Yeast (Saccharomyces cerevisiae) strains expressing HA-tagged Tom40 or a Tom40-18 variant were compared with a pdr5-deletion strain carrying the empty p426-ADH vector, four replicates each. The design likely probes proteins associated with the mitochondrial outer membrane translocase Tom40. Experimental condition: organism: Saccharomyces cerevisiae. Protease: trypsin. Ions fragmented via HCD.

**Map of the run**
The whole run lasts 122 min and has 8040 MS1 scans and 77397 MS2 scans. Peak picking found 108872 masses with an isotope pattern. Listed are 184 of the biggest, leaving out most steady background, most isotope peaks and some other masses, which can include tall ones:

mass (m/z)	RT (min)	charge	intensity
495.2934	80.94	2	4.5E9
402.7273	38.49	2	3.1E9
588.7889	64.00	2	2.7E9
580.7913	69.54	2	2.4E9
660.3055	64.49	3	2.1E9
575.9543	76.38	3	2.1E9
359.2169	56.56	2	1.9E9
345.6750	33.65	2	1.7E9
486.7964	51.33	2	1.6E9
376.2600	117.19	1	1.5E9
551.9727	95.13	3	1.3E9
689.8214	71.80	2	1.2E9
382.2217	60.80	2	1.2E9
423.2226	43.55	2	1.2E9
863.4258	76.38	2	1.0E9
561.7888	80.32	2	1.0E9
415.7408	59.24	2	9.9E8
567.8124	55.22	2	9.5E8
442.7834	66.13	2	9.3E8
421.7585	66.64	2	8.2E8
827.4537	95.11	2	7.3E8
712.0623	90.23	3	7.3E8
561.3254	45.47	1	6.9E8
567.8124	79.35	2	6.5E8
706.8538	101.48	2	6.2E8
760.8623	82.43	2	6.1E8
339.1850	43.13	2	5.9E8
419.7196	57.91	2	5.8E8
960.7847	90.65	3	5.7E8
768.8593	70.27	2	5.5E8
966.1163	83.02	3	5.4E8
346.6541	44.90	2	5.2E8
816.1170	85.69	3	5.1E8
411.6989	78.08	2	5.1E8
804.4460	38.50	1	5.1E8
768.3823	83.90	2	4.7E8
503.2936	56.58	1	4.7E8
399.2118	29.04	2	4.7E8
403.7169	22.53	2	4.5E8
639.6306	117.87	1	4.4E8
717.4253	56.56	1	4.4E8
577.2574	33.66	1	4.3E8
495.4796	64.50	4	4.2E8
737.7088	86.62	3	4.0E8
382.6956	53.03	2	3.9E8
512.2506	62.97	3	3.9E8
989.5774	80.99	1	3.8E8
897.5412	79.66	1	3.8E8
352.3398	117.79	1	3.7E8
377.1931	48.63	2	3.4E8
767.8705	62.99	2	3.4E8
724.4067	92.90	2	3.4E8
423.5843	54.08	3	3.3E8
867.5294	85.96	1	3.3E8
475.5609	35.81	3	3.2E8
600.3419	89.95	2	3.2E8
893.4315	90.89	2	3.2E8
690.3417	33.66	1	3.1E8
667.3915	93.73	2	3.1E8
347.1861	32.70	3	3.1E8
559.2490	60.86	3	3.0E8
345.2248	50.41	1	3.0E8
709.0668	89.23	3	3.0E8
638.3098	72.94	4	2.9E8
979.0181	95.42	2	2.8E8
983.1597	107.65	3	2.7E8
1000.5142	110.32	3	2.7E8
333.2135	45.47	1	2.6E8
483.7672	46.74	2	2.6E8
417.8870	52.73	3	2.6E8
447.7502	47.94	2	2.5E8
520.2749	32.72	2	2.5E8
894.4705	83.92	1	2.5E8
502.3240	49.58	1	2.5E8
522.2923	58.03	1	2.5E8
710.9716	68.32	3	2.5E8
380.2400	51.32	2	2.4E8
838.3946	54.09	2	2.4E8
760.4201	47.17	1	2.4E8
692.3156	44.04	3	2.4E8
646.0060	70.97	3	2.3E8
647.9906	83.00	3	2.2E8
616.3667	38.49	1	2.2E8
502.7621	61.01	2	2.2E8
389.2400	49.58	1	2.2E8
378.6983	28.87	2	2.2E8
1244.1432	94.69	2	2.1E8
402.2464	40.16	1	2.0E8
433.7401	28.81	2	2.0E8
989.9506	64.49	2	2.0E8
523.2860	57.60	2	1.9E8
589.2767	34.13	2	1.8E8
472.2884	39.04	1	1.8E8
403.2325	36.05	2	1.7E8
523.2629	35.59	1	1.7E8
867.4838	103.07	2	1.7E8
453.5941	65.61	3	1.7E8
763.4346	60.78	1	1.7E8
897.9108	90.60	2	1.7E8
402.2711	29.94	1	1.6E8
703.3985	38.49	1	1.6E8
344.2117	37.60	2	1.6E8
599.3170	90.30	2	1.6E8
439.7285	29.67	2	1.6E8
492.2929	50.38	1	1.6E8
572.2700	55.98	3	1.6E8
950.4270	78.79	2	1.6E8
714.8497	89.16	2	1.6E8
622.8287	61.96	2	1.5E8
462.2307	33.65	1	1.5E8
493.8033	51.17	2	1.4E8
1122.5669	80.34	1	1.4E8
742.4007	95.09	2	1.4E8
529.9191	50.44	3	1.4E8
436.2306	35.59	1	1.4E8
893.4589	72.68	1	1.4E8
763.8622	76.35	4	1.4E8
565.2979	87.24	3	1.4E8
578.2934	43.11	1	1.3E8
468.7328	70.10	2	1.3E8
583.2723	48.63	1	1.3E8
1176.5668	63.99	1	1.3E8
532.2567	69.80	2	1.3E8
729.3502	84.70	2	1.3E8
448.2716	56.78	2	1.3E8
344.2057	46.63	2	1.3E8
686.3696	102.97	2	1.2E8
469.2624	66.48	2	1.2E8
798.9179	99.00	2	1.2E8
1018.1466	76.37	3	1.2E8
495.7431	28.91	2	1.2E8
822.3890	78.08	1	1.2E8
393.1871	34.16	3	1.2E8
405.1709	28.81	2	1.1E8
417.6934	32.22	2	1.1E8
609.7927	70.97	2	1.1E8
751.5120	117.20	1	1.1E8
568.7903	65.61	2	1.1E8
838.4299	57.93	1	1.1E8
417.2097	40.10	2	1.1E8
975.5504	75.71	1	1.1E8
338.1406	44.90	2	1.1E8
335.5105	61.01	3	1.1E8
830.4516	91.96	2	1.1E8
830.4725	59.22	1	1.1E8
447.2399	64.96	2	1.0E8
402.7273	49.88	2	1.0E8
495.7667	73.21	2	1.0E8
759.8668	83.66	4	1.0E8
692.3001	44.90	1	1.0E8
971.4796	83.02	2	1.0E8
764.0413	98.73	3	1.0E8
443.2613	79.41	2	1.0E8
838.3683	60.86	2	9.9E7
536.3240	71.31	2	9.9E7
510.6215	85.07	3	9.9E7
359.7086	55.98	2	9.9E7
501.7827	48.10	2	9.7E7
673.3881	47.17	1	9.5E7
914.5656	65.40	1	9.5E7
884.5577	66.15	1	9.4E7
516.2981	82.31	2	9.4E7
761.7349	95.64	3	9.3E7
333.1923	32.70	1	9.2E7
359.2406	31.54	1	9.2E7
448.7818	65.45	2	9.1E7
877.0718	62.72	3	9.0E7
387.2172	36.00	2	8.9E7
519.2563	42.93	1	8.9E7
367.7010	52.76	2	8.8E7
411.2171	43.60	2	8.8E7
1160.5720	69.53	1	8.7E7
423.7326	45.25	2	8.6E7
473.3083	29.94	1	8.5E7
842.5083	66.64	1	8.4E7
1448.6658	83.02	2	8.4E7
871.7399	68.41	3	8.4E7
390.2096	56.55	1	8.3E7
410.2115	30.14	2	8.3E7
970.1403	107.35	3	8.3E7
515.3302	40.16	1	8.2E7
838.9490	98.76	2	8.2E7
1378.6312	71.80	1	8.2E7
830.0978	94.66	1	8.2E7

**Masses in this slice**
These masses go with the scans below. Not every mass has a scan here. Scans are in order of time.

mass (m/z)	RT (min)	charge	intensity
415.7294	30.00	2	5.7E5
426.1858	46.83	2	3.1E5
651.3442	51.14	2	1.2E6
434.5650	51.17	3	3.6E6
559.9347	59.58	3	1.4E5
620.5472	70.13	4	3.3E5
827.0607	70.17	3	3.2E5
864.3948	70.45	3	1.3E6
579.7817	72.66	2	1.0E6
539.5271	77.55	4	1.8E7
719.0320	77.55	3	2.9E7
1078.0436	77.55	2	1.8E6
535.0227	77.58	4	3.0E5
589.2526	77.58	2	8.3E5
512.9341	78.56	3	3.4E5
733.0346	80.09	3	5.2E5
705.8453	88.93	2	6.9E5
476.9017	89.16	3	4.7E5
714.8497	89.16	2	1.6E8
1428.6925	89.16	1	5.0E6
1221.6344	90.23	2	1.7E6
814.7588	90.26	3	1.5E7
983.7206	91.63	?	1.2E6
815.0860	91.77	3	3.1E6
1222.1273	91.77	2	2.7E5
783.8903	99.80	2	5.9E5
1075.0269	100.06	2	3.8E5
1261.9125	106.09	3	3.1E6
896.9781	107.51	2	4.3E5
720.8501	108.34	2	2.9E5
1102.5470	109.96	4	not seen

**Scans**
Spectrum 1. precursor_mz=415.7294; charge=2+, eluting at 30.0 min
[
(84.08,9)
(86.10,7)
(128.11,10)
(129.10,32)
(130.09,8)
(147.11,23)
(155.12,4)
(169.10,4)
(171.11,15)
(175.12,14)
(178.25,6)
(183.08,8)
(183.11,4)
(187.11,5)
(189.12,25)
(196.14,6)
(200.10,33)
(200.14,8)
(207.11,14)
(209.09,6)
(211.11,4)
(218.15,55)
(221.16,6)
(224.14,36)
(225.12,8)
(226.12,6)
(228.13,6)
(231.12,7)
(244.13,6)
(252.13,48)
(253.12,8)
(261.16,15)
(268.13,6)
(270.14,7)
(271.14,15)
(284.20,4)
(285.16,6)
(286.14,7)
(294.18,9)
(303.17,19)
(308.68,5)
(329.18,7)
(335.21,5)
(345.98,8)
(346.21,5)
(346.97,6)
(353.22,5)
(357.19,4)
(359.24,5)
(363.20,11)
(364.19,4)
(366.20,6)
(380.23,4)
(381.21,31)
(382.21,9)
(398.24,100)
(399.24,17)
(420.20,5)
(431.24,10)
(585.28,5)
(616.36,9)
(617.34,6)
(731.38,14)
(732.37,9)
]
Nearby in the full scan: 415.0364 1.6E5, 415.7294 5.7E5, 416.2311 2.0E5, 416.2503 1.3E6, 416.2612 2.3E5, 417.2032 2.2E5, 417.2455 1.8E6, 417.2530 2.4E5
Top candidate: VDGKHFK
Certainty: favoured
What each peak is: 84.08 is imm(K-NH3), 129.10 is y1-H2O, 130.09 is y1-NH3, 147.11 is y1, 187.11 is a2, 244.13 is a3, 294.18 is y2, 308.68 is y5²⁺, 357.19 is y6-H2O²⁺, 366.20 is y6²⁺, 382.21 is b4-H2O, 431.24 is y3, 616.36 is y5, 731.38 is y6

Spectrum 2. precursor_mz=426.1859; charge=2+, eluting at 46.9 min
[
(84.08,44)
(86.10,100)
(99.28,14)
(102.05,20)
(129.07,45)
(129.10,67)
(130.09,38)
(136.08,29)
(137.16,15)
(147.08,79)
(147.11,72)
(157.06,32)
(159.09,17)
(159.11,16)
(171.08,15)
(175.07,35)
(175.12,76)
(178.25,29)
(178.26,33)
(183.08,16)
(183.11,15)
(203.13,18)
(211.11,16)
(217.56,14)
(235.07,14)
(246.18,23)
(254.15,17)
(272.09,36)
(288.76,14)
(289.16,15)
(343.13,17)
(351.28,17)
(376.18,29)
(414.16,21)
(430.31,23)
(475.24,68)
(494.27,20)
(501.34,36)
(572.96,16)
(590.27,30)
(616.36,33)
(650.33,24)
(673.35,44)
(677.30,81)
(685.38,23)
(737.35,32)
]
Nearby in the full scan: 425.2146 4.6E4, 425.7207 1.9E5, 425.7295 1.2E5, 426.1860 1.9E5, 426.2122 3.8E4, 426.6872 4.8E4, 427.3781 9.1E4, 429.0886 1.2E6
Top candidate: SSSDWNR
Certainty: secure
What each peak is: 147.08 is a2, 157.06 is b2-H2O, 159.09 is imm(W), 175.07 is b2, 175.12 is y1, 289.16 is y2, 475.24 is y3, 590.27 is y4, 677.30 is y5

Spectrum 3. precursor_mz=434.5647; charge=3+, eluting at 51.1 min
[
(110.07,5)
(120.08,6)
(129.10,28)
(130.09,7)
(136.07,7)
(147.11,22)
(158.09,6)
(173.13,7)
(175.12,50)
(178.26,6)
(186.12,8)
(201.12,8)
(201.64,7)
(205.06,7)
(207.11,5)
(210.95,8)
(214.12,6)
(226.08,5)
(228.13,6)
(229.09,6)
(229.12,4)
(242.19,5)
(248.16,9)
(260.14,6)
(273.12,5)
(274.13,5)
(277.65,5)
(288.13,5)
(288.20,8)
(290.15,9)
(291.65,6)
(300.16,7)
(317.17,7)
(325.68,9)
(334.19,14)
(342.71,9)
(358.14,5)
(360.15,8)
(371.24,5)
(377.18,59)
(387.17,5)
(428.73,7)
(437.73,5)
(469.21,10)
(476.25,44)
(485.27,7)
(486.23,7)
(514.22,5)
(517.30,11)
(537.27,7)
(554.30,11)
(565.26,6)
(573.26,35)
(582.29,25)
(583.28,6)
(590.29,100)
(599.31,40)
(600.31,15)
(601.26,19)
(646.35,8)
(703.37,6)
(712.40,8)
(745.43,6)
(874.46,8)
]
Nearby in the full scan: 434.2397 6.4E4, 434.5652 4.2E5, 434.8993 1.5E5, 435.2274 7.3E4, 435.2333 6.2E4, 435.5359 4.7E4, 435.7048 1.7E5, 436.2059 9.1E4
Top candidate: LKENNINVSDR
Certainty: secure
What each peak is: 158.09 is y1-NH3, 175.12 is y1, 186.12 is int. NV-CO, 214.12 is int. NV, 228.13 is int. NI, 229.09 is int. NN, 242.19 is b2, 273.12 is y2-NH3, 290.15 is y2, 291.65 is b5-NH3²⁺, 300.16 is b5²⁺, 358.14 is int. ENN, 360.15 is y3-NH3, 377.18 is y3, 476.25 is y4, 485.27 is b4, 486.23 is int. KENN, 573.26 is y5-NH3, 582.29 is b5-NH3, 590.29 is y5, 599.31 is b5, 703.37 is y6, 712.40 is b6

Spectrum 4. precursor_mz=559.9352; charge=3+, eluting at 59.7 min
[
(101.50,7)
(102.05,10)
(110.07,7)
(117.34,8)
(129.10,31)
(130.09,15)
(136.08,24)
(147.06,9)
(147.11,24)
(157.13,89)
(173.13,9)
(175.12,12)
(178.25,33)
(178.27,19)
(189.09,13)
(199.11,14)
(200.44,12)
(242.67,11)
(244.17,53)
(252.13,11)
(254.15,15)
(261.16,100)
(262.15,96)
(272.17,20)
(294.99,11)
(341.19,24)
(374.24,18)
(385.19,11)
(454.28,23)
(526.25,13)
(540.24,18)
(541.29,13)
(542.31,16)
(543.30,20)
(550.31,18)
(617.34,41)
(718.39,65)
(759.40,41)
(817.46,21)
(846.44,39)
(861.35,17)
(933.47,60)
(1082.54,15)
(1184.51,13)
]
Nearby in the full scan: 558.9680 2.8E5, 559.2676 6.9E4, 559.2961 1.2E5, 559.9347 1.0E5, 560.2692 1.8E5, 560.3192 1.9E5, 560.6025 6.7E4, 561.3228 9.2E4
Top candidate: TPNSGTC[+71.0371]EVTYIGHK
Certainty: probable
What each peak is: 102.05 is imm(E), 110.07 is imm(H), 129.10 is y1-H2O, 130.09 is y1-NH3, 136.08 is imm(Y), 147.11 is y1, 199.11 is b2, 454.28 is y4, 526.25 is y14³⁺, 617.34 is y5, 718.39 is y6, 817.46 is y7, 861.35 is b8

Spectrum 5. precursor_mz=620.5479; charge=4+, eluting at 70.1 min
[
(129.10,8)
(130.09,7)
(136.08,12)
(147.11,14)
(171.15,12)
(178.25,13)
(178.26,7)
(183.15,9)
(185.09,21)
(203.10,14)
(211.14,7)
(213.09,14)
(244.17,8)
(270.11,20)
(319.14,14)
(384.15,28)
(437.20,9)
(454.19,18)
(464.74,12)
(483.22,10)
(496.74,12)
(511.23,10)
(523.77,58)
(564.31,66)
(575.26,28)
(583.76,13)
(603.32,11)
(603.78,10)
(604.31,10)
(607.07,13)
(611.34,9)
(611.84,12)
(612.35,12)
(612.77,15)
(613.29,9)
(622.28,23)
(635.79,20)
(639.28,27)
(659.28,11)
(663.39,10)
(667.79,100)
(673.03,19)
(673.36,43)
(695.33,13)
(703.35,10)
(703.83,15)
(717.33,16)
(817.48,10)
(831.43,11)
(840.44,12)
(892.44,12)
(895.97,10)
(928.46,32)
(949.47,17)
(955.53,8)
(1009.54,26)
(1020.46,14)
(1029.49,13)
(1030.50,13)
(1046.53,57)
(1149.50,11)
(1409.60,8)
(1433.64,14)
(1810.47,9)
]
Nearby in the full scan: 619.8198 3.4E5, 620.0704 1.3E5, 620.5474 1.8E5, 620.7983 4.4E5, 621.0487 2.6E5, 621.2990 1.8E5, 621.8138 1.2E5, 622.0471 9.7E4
Top candidate: VEM[Oxidation]HHEQLEQGVPGDNVGFNVK
Certainty: secure
What each peak is: 129.10 is y1-H2O, 130.09 is y1-NH3, 147.11 is y1, 270.11 is int. PGD, 319.14 is int. GFN, 384.15 is int. PGDN, 454.19 is b7²⁺, 483.22 is int. PGDNV, 523.77 is y10²⁺, 564.31 is y5, 575.26 is b9²⁺, 639.28 is b10²⁺, 659.28 is b11-NH3²⁺, 663.39 is y6, 667.79 is b11²⁺, 717.33 is b12²⁺, 949.47 is y9, 1020.46 is b8, 1029.49 is y10-NH3, 1030.50 is y10-NH3+i, 1046.53 is y10, 1149.50 is b9, 1433.64 is b12

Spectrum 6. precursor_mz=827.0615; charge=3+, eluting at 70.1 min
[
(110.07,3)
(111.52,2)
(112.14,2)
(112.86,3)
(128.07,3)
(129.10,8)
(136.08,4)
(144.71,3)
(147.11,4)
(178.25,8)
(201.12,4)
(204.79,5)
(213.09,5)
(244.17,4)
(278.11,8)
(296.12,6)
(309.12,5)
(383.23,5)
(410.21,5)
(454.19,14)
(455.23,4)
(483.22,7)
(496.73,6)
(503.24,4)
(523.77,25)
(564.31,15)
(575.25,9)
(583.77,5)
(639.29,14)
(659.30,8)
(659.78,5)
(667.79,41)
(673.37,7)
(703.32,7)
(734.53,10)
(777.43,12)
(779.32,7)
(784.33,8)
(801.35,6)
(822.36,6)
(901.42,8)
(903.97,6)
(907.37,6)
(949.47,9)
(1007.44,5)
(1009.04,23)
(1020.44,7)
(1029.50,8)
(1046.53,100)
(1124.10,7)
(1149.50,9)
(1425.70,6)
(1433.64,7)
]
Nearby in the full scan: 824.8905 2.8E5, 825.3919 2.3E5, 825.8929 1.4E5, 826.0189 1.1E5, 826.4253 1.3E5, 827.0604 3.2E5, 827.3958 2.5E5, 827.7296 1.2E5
The same neutral mass as scan 5, at another charge and at about the same time. Shared peaks include that scan's b10²⁺, b11²⁺, b12, y1, y5, y9, y10 and y10²⁺.
Top candidate: VEM[Oxidation]HHEQLEQGVPGDNVGFNVK
Certainty: secure
What each peak is: 110.07 is imm(H), 129.10 is y1-H2O, 147.11 is y1, 201.12 is a2, 454.19 is b7²⁺, 483.22 is int. PGDNV, 523.77 is y10²⁺, 564.31 is y5, 575.25 is b9²⁺, 639.29 is b10²⁺, 667.79 is b11²⁺, 777.43 is y7, 779.32 is b6, 907.37 is b7, 949.47 is y9, 1029.50 is y10-NH3, 1046.53 is y10, 1149.50 is b9, 1433.64 is b12

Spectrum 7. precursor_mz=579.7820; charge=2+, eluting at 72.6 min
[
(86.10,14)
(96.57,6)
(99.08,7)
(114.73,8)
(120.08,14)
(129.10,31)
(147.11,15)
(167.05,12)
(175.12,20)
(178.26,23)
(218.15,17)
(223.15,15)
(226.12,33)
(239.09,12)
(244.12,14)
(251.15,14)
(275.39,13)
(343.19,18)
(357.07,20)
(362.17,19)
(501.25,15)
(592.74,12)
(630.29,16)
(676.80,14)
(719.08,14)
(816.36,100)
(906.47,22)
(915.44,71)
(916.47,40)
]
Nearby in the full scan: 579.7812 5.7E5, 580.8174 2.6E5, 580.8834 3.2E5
Top candidate: DKVWEYYR
Certainty: secure
What each peak is: 175.12 is y1, 226.12 is b2-H2O, 244.12 is b2, 343.19 is b3, 501.25 is y3, 630.29 is y4, 816.36 is y5, 915.44 is y6

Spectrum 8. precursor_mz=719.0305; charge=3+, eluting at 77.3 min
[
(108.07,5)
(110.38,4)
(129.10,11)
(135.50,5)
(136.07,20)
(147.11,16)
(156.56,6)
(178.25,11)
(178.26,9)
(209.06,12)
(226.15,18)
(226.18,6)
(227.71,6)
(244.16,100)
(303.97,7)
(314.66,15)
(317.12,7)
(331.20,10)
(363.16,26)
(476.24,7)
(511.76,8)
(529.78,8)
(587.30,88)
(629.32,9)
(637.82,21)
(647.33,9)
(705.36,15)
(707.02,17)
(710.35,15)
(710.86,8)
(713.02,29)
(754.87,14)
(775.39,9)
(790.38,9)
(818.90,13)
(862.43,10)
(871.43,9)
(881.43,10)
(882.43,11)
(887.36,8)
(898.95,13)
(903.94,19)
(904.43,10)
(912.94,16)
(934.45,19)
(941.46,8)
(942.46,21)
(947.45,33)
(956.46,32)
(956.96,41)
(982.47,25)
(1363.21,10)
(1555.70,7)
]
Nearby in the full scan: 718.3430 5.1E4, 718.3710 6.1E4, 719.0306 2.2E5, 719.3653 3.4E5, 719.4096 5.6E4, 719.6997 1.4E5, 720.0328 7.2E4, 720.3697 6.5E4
Top candidate: GRREEIFGLDTYAAGSTSPK
Certainty: secure
What each peak is: 129.10 is y1-H2O, 136.07 is imm(Y), 147.11 is y1, 226.15 is y2-H2O, 244.16 is y2, 314.66 is b5²⁺, 331.20 is y3, 363.16 is int. YAAG, 529.78 is b9²⁺, 587.30 is b10²⁺, 629.32 is y7-H2O, 637.82 is b11²⁺, 647.33 is y7, 710.35 is b12-H2O²⁺, 713.02 is prec-H2O³⁺, 754.87 is b13²⁺, 818.90 is b15²⁺, 881.43 is y9, 882.43 is y9+i, 903.94 is b17-H2O²⁺, 904.43 is b17-NH3²⁺, 912.94 is b17²⁺, 947.45 is b18-H2O²⁺, 956.46 is b18²⁺, 956.96 is b18²⁺+i, 982.47 is y10

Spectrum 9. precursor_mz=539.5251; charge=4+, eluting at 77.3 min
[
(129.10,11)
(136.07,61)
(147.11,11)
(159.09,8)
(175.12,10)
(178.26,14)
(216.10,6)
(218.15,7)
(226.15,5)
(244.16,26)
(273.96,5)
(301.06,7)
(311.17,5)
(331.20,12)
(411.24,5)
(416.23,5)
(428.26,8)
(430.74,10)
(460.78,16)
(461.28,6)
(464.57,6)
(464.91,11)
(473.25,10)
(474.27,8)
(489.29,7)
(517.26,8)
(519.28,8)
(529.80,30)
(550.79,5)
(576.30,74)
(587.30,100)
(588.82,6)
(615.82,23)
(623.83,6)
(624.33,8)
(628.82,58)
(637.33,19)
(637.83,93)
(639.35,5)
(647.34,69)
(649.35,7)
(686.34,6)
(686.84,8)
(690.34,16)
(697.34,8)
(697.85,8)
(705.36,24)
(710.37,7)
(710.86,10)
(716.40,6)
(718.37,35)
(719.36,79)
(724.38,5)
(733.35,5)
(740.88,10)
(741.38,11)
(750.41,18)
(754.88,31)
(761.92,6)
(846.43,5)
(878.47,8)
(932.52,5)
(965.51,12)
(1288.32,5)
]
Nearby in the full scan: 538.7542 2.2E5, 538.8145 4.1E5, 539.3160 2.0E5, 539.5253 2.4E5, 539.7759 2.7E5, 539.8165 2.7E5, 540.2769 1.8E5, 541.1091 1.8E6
The same neutral mass as scan 8, at another charge and at about the same time. Shared peaks include scan 8's b9²⁺, b10²⁺, b11²⁺, b13²⁺, y1, y2, y3 and y7.
Top candidate: GRREEIFGLDTYAAGSTSPK
Certainty: secure
What each peak is: 129.10 is y1-H2O, 136.07 is imm(Y), 147.11 is y1, 216.10 is int. AGS, 226.15 is y2-H2O, 244.16 is y2, 331.20 is y3, 473.25 is b8²⁺, 519.28 is y5, 529.80 is b9²⁺, 576.30 is y6, 587.30 is b10²⁺, 628.82 is b11-H2O²⁺, 637.83 is b11²⁺, 647.34 is y7, 710.86 is b12-NH3²⁺, 718.37 is y8, 719.36 is b12²⁺, 724.38 is b6-NH3, 754.88 is b13²⁺

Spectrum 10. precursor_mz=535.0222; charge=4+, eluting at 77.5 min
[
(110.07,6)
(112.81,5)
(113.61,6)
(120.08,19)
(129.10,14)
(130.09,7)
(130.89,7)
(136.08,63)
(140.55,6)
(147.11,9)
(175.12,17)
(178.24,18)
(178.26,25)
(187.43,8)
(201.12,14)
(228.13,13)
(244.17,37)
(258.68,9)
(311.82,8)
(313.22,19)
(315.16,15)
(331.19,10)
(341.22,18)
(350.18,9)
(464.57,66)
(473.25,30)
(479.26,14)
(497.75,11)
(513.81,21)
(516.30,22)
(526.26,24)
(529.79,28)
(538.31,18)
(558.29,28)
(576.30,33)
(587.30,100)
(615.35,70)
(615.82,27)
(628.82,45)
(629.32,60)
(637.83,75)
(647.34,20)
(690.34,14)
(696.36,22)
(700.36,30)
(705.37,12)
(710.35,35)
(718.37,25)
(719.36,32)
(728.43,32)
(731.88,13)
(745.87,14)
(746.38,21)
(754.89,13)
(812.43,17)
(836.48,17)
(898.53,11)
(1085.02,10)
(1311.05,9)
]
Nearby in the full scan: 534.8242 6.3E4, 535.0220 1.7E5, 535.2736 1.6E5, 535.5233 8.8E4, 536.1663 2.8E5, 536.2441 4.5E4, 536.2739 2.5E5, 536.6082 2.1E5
Top candidate: no confident match

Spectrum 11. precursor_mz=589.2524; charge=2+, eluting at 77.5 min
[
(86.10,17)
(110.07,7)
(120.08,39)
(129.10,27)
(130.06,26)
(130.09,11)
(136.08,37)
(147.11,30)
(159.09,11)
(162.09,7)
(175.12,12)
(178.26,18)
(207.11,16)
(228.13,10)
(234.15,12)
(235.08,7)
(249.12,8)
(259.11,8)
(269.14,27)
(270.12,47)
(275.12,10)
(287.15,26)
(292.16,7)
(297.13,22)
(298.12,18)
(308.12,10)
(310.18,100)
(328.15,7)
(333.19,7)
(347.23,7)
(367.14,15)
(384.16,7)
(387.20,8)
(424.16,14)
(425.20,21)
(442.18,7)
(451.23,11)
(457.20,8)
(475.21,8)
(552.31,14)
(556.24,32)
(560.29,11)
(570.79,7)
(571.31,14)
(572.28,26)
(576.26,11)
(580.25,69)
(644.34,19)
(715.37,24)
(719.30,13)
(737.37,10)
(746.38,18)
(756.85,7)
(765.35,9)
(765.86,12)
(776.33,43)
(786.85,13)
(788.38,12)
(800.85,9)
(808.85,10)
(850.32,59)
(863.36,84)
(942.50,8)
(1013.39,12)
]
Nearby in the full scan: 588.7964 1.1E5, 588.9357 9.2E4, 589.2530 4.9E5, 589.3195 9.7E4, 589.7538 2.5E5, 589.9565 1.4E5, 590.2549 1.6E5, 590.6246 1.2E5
Top candidate: QWSGYMDYK
Certainty: secure
What each peak is: 129.10 is y1-H2O, 130.09 is y1-NH3, 136.08 is imm(Y), 147.11 is y1, 159.09 is imm(W), 287.15 is a2, 292.16 is y2-H2O, 297.13 is b2-H2O, 298.12 is b2-NH3, 308.12 is int. SGY, 310.18 is y2, 384.16 is b3-H2O, 425.20 is y3, 442.18 is b4-NH3, 556.24 is y4, 580.25 is prec-H2O²⁺, 719.30 is y5, 776.33 is y6, 850.32 is b7-H2O, 863.36 is y7, 1013.39 is b8-H2O

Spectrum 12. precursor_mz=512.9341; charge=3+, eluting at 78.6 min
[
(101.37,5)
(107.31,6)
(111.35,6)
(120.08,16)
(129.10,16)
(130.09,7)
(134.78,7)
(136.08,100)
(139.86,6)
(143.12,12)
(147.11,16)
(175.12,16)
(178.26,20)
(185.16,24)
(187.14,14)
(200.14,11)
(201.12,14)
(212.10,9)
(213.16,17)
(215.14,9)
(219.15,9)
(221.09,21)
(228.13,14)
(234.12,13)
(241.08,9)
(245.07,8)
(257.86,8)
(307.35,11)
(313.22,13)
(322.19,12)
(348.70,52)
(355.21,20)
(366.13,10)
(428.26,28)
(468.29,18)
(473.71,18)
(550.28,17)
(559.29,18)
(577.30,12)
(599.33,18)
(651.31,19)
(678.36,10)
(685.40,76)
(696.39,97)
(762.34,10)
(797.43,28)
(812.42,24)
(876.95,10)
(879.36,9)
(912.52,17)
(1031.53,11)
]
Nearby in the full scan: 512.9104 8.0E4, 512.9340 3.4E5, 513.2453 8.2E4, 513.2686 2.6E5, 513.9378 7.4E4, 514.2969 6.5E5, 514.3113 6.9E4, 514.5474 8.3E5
Top candidate: YGATLAYTPMLHAK
Certainty: secure
What each peak is: 129.10 is y1-H2O, 130.09 is y1-NH3, 136.08 is imm(Y), 147.11 is y1, 187.14 is int. TL-CO, 200.14 is y2-H2O, 201.12 is y2-NH3, 215.14 is int. TL, 221.09 is b2, 322.19 is int. LHA, 348.70 is y6²⁺, 355.21 is y3, 550.28 is int. PMLHA, 559.29 is b6-H2O, 577.30 is b6, 599.33 is y5, 651.31 is b12-H2O²⁺, 678.36 is y13-H2O²⁺, 696.39 is y6, 797.43 is y7, 1031.53 is y9

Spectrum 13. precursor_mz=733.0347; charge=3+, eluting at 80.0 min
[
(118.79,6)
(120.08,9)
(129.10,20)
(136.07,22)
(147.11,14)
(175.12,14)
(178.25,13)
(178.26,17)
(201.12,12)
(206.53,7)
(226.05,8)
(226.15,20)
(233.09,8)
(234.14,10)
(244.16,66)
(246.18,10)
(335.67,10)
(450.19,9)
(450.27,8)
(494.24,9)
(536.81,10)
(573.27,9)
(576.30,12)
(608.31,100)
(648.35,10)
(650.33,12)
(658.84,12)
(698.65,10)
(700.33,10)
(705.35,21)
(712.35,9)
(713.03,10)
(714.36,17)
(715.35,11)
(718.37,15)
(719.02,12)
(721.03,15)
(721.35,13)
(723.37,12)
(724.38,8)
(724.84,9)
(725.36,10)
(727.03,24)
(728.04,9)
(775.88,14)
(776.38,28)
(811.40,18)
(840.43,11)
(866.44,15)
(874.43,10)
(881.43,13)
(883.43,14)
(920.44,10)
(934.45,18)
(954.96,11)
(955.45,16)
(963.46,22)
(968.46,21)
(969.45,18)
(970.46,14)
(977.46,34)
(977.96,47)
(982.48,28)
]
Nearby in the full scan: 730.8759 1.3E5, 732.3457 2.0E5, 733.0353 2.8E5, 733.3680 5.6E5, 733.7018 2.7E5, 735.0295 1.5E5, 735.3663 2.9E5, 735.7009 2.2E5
Top candidate: [Acetyl]-GRREEIFGLDTYAAGSTSPK
Certainty: outside chance
What each peak is: 120.08 is imm(F), 129.10 is y1-H2O, 136.07 is imm(Y), 147.11 is y1, 226.15 is y2-H2O, 244.16 is y2, 335.67 is b5²⁺, 576.30 is y6, 608.31 is b10²⁺, 718.37 is y8, 727.03 is prec-H2O³⁺, 775.88 is b13²⁺, 811.40 is b14²⁺, 881.43 is y9, 883.43 is b16²⁺, 968.46 is b18-H2O²⁺, 970.46 is b8-NH3, 977.46 is b18²⁺, 977.96 is b18²⁺+i, 982.48 is y10

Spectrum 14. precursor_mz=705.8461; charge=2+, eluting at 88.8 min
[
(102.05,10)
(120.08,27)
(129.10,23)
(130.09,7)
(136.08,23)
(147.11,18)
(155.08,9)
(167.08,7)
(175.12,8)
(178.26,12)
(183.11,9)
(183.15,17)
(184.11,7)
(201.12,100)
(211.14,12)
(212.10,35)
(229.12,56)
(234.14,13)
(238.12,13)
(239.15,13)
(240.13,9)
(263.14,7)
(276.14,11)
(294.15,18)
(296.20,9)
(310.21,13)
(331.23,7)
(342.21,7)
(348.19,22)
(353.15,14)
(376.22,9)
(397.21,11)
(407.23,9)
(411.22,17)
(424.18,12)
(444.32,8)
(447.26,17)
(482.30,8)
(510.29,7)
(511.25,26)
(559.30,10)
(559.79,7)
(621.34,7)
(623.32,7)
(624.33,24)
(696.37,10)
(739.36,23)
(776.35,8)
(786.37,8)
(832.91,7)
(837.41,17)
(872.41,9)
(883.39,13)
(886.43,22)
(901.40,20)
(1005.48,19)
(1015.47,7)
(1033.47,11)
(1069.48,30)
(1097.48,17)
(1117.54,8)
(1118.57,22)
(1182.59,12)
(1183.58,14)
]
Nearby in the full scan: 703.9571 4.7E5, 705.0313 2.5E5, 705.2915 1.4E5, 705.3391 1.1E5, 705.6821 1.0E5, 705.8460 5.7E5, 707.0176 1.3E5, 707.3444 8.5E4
Top candidate: DILSVD[Dehydrated]YTDIM[Oxidation]K
Certainty: uncertain
Competing matches: DILS[Dehydrated]VDYTDIM[Oxidation]K, uncertain
What each peak is (best match): 129.10 is y1-H2O, 130.09 is y1-NH3, 136.08 is imm(Y), 147.11 is y1, 201.12 is a2, 229.12 is b2, 276.14 is y2-H2O, 294.15 is y2, 342.21 is b3, 397.21 is int. LSVD[Dehydrated], 407.23 is y3, 411.22 is b4-H2O, 510.29 is b5-H2O, 786.37 is y6, 883.39 is y7, 1069.48 is y9, 1117.54 is b10, 1118.57 is y10-CH4SO

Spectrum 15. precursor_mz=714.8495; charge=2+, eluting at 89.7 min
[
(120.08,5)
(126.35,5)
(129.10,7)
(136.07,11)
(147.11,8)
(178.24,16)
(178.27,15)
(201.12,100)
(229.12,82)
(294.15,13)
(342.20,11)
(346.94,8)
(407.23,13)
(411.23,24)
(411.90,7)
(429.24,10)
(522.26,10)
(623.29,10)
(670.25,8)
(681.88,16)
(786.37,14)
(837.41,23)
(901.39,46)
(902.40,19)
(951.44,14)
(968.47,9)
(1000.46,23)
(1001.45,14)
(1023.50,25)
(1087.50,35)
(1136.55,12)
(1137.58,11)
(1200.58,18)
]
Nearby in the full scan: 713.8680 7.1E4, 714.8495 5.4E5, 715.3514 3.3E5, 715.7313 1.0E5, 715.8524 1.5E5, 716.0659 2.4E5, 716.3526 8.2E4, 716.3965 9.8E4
Top candidate: DILSVDYTDIM[Oxidation]K
Certainty: secure
What each peak is: 129.10 is y1-H2O, 136.07 is imm(Y), 147.11 is y1, 201.12 is a2, 229.12 is b2, 294.15 is y2, 342.20 is b3, 407.23 is y3, 411.23 is b4-H2O, 429.24 is b4, 522.26 is y4, 786.37 is y6, 901.39 is y7, 1000.46 is y8, 1023.50 is y9-CH4SO, 1087.50 is y9, 1200.58 is y10

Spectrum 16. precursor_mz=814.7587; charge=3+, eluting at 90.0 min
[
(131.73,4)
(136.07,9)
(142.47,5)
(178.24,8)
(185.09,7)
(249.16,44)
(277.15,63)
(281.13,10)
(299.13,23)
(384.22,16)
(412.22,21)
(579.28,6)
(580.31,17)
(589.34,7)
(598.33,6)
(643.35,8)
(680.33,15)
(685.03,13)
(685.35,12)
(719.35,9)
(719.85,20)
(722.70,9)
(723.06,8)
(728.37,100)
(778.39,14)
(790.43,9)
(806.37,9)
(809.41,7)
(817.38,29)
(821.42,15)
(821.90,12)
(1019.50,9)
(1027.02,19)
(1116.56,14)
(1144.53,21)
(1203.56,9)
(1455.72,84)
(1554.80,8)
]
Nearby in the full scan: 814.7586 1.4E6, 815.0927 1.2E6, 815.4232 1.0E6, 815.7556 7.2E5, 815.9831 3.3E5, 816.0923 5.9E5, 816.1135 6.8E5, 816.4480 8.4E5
Top candidate: YLLPSNISVPTINNVHTSESTR
Certainty: probable
What each peak is: 136.07 is imm(Y), 249.16 is a2, 277.15 is b2, 281.13 is int. PSN-H2O, 299.13 is int. PSN, 579.28 is y5, 598.33 is int. PSNISV, 680.33 is y6, 719.35 is y13-H2O²⁺, 719.85 is y13-NH3²⁺, 728.37 is y13²⁺, 817.38 is y7, 821.42 is y15²⁺, 1027.02 is y19²⁺, 1144.53 is y10, 1455.72 is y13, 1554.80 is y14

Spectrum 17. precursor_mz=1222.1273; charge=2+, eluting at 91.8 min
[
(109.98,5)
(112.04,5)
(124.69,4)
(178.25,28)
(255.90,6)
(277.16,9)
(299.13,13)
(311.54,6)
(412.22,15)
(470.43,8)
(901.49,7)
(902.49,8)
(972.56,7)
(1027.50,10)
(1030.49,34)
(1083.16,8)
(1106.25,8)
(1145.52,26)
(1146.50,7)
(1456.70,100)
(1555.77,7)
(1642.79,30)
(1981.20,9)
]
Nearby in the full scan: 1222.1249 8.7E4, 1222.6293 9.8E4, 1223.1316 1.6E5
Relative to scan 16, the neutral mass is about 0.99 Da heavier. Shared peaks include scan 16's b2. Moved by the same mass, divided by the ion's charge: that scan's y10 to 1145.52, y13 to 1456.70, y14 to 1555.77, y19²⁺ to 1027.50.
Top candidate: YLLPSNISVPTIN[Deamidated]NVHTSESTR
Certainty: probable
What each peak is: 277.16 is b2, 299.13 is int. PSN, 412.22 is int. LPSN, 1027.50 is y19²⁺, 1030.49 is y9, 1145.52 is y10, 1456.70 is y13, 1555.77 is y14, 1642.79 is y15

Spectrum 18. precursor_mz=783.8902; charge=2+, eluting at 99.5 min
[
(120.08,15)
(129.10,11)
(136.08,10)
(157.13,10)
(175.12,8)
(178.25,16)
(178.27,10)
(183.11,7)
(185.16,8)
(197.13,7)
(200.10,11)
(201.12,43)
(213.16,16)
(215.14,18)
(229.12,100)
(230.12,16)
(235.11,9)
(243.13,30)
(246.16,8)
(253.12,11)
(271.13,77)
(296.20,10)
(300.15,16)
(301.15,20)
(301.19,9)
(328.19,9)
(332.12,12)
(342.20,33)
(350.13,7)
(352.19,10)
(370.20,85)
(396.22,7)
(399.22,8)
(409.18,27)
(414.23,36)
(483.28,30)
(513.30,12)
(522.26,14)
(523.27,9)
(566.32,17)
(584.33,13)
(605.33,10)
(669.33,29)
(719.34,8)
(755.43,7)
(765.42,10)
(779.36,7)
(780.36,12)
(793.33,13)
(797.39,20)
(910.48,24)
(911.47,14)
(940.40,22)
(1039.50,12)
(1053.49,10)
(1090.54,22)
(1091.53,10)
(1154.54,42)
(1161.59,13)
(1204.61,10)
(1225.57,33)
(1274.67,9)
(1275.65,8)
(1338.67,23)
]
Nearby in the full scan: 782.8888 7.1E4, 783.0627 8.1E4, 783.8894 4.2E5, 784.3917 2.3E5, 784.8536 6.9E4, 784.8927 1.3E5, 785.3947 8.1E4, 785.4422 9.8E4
Top candidate: VELADELQFIM[Oxidation]DK
Certainty: secure
What each peak is: 120.08 is imm(F), 129.10 is y1-H2O, 201.12 is a2, 229.12 is b2, 300.15 is int. LAD, 342.20 is b3, 409.18 is y3, 522.26 is y4, 605.33 is y5-CH4SO, 669.33 is y5, 780.36 is y6-NH3, 797.39 is y6, 910.48 is y7, 1039.50 is y8, 1090.54 is y9-CH4SO, 1154.54 is y9, 1225.57 is y10, 1274.67 is y11-CH4SO, 1338.67 is y11

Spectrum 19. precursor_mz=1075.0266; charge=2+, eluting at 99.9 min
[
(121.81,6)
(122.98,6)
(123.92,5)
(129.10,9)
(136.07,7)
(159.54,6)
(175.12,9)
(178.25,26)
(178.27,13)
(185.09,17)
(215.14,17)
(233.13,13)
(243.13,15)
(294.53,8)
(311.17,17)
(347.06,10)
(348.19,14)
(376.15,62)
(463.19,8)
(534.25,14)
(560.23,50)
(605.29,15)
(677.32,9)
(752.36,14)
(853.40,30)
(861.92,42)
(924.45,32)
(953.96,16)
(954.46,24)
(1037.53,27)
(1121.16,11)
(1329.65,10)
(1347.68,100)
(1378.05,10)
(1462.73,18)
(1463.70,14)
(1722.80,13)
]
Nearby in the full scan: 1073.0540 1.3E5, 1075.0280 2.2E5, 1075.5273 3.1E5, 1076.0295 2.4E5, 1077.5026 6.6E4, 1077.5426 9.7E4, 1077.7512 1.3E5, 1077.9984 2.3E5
Top candidate: LEPSPYDPNVLATFAADSNK
Certainty: secure
What each peak is: 129.10 is y1-H2O, 136.07 is imm(Y), 185.09 is int. PS, 215.14 is a2, 243.13 is b2, 311.17 is int. PNV, 348.19 is y3, 376.15 is int. PYD, 534.25 is y5, 560.23 is int. PSPYD, 605.29 is y6, 752.36 is y7, 853.40 is y8, 861.92 is y16²⁺, 924.45 is y9, 953.96 is y18²⁺, 954.46 is y18²⁺+i, 1037.53 is y10, 1347.68 is y13, 1462.73 is y14

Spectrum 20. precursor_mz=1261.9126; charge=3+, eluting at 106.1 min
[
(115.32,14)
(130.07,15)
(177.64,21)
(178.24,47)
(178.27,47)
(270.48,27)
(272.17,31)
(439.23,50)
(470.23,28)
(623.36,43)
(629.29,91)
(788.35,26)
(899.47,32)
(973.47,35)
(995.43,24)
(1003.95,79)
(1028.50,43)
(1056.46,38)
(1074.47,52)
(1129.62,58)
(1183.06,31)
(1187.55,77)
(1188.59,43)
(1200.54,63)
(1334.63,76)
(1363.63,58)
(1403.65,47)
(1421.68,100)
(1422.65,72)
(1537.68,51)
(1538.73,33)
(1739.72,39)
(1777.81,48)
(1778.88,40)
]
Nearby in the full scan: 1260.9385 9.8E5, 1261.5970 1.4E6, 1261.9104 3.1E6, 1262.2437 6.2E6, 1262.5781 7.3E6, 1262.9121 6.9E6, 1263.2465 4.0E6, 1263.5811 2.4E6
Top candidate: RVEEN[+0.9840]GTWTLFSPTSAPGLSDC[+71.0371]YGDEFEALYTR
Certainty: probable
What each peak is: 439.23 is y3, 470.23 is int. PGLSD, 623.36 is y5, 629.29 is b5, 899.47 is y7, 995.43 is y17-NH3²⁺, 1003.95 is y17²⁺, 1028.50 is y8, 1056.46 is b9-H2O, 1074.47 is b9, 1187.55 is b10, 1200.54 is y10, 1334.63 is b11, 1363.63 is y11, 1403.65 is b12-H2O, 1421.68 is b12, 1537.68 is y12, 1739.72 is y14

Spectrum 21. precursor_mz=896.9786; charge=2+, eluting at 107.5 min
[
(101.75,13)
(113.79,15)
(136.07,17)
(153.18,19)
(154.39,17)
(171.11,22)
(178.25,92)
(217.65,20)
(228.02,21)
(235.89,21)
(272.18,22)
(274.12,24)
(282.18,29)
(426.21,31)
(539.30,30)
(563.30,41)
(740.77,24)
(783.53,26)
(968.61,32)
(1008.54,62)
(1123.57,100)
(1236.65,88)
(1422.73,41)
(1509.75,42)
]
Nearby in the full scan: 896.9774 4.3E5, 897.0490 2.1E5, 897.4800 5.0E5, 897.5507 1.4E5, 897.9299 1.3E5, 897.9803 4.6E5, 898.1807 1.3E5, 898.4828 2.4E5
Top candidate: IGISWIDGQFLSESLK
Certainty: probable
What each peak is: 171.11 is b2, 274.12 is int. SW, 539.30 is b5-H2O, 563.30 is y5, 1008.54 is y9, 1123.57 is y10, 1236.65 is y11, 1422.73 is y12, 1509.75 is y13

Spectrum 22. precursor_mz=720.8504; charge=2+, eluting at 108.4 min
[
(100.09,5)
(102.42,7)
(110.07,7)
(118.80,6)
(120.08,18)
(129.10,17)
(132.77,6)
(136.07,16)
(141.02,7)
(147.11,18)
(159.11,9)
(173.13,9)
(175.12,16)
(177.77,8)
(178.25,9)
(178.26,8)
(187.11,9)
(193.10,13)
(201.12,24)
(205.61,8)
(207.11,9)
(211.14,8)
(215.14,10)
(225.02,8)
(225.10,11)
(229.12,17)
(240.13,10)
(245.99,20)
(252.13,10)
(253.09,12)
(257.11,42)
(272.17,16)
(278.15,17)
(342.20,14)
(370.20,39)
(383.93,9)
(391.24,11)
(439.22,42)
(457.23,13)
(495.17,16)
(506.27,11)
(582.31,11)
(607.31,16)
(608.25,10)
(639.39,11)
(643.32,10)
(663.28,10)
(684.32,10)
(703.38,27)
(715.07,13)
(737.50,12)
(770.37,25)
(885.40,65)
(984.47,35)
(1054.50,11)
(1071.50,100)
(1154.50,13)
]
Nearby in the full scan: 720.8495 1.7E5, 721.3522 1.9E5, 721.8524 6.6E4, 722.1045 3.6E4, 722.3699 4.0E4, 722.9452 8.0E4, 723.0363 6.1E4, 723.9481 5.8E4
Top candidate: [Formyl]-DILSVDYTDIMK
Certainty: probable
What each peak is: 129.10 is y1-H2O, 136.07 is imm(Y), 147.11 is y1, 159.11 is int. SV-CO, 173.13 is int. LS-CO, 187.11 is int. SV, 201.12 is int. LS, 229.12 is a2, 257.11 is b2, 278.15 is y2, 342.20 is a3, 370.20 is b3, 391.24 is y3, 439.22 is b4-H2O, 457.23 is b4, 495.17 is int. DYTD, 506.27 is y4, 607.31 is y5, 770.37 is y6, 885.40 is y7, 984.47 is y8, 1071.50 is y9

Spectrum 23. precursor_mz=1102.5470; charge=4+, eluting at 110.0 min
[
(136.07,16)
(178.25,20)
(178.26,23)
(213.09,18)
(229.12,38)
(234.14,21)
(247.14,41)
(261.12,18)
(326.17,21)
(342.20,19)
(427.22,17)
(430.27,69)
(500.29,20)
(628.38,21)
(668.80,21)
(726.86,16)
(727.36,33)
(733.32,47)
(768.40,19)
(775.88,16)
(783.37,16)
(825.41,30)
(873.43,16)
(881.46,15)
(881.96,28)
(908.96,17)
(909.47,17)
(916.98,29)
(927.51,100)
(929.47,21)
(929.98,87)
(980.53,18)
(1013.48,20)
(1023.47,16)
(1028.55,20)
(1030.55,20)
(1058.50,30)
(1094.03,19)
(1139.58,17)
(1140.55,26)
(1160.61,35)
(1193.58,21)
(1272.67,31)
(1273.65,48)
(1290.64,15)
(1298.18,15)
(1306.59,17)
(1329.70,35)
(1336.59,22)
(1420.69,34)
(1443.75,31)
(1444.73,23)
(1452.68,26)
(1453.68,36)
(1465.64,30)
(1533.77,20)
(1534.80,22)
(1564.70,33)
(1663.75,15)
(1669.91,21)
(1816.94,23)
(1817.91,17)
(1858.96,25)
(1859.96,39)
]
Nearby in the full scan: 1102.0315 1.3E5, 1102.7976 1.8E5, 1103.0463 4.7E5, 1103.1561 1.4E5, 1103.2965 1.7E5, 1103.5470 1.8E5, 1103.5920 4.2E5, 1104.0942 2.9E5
Top candidate: DLLSADKDAEYDEVVEIDLNTLEPYINGPFTPDLATPVSK
Certainty: probable
What each peak is: 136.07 is imm(Y), 229.12 is b2, 234.14 is y2, 326.17 is int. PDL, 342.20 is b3, 427.22 is int. TPDL, 430.27 is y4, 668.80 is b12²⁺, 733.32 is b13²⁺, 927.51 is y9, 929.47 is b9, 1028.55 is y10, 1058.50 is b10, 1272.67 is y12, 1329.70 is y13, 1336.59 is b12, 1443.75 is y14, 1465.64 is b13, 1564.70 is b14, 1663.75 is b15, 1816.94 is y17

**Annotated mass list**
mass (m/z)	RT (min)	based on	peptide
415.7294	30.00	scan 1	VDGKHFK (uncertain)
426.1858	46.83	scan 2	SSSDWNR
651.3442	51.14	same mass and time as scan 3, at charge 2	LKENNINVSDR
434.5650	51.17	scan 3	LKENNINVSDR
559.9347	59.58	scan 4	TPNSGTC[+71.0371]EVTYIGHK
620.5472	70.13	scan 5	VEM[Oxidation]HHEQLEQGVPGDNVGFNVK
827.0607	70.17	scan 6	VEM[Oxidation]HHEQLEQGVPGDNVGFNVK
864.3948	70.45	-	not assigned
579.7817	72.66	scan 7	DKVWEYYR
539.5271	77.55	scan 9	GRREEIFGLDTYAAGSTSPK
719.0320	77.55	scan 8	GRREEIFGLDTYAAGSTSPK
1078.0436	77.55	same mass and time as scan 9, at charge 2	GRREEIFGLDTYAAGSTSPK
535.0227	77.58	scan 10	not assigned
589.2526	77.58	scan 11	QWSGYMDYK
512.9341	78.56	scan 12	YGATLAYTPMLHAK
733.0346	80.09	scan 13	[Acetyl]-GRREEIFGLDTYAAGSTSPK (only a guess)
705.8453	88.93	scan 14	DILSVD[Dehydrated]YTDIM[Oxidation]K (site uncertain)
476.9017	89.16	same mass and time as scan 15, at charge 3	DILSVDYTDIM[Oxidation]K
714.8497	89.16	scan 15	DILSVDYTDIM[Oxidation]K
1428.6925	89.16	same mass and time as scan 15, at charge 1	DILSVDYTDIM[Oxidation]K
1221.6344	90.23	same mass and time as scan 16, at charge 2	YLLPSNISVPTINNVHTSESTR
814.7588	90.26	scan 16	YLLPSNISVPTINNVHTSESTR
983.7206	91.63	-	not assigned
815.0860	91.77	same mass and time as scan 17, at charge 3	YLLPSNISVPTIN[Deamidated]NVHTSESTR
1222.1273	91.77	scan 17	YLLPSNISVPTIN[Deamidated]NVHTSESTR
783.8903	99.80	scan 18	VELADELQFIM[Oxidation]DK
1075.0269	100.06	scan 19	LEPSPYDPNVLATFAADSNK
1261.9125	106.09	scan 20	RVEEN[+0.9840]GTWTLFSPTSAPGLSDC[+71.0371]YGDEFEALYTR
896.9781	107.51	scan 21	IGISWIDGQFLSESLK
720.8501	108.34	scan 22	[Formyl]-DILSVDYTDIMK
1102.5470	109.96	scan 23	DLLSADKDAEYDEVVEIDLNTLEPYINGPFTPDLATPVSK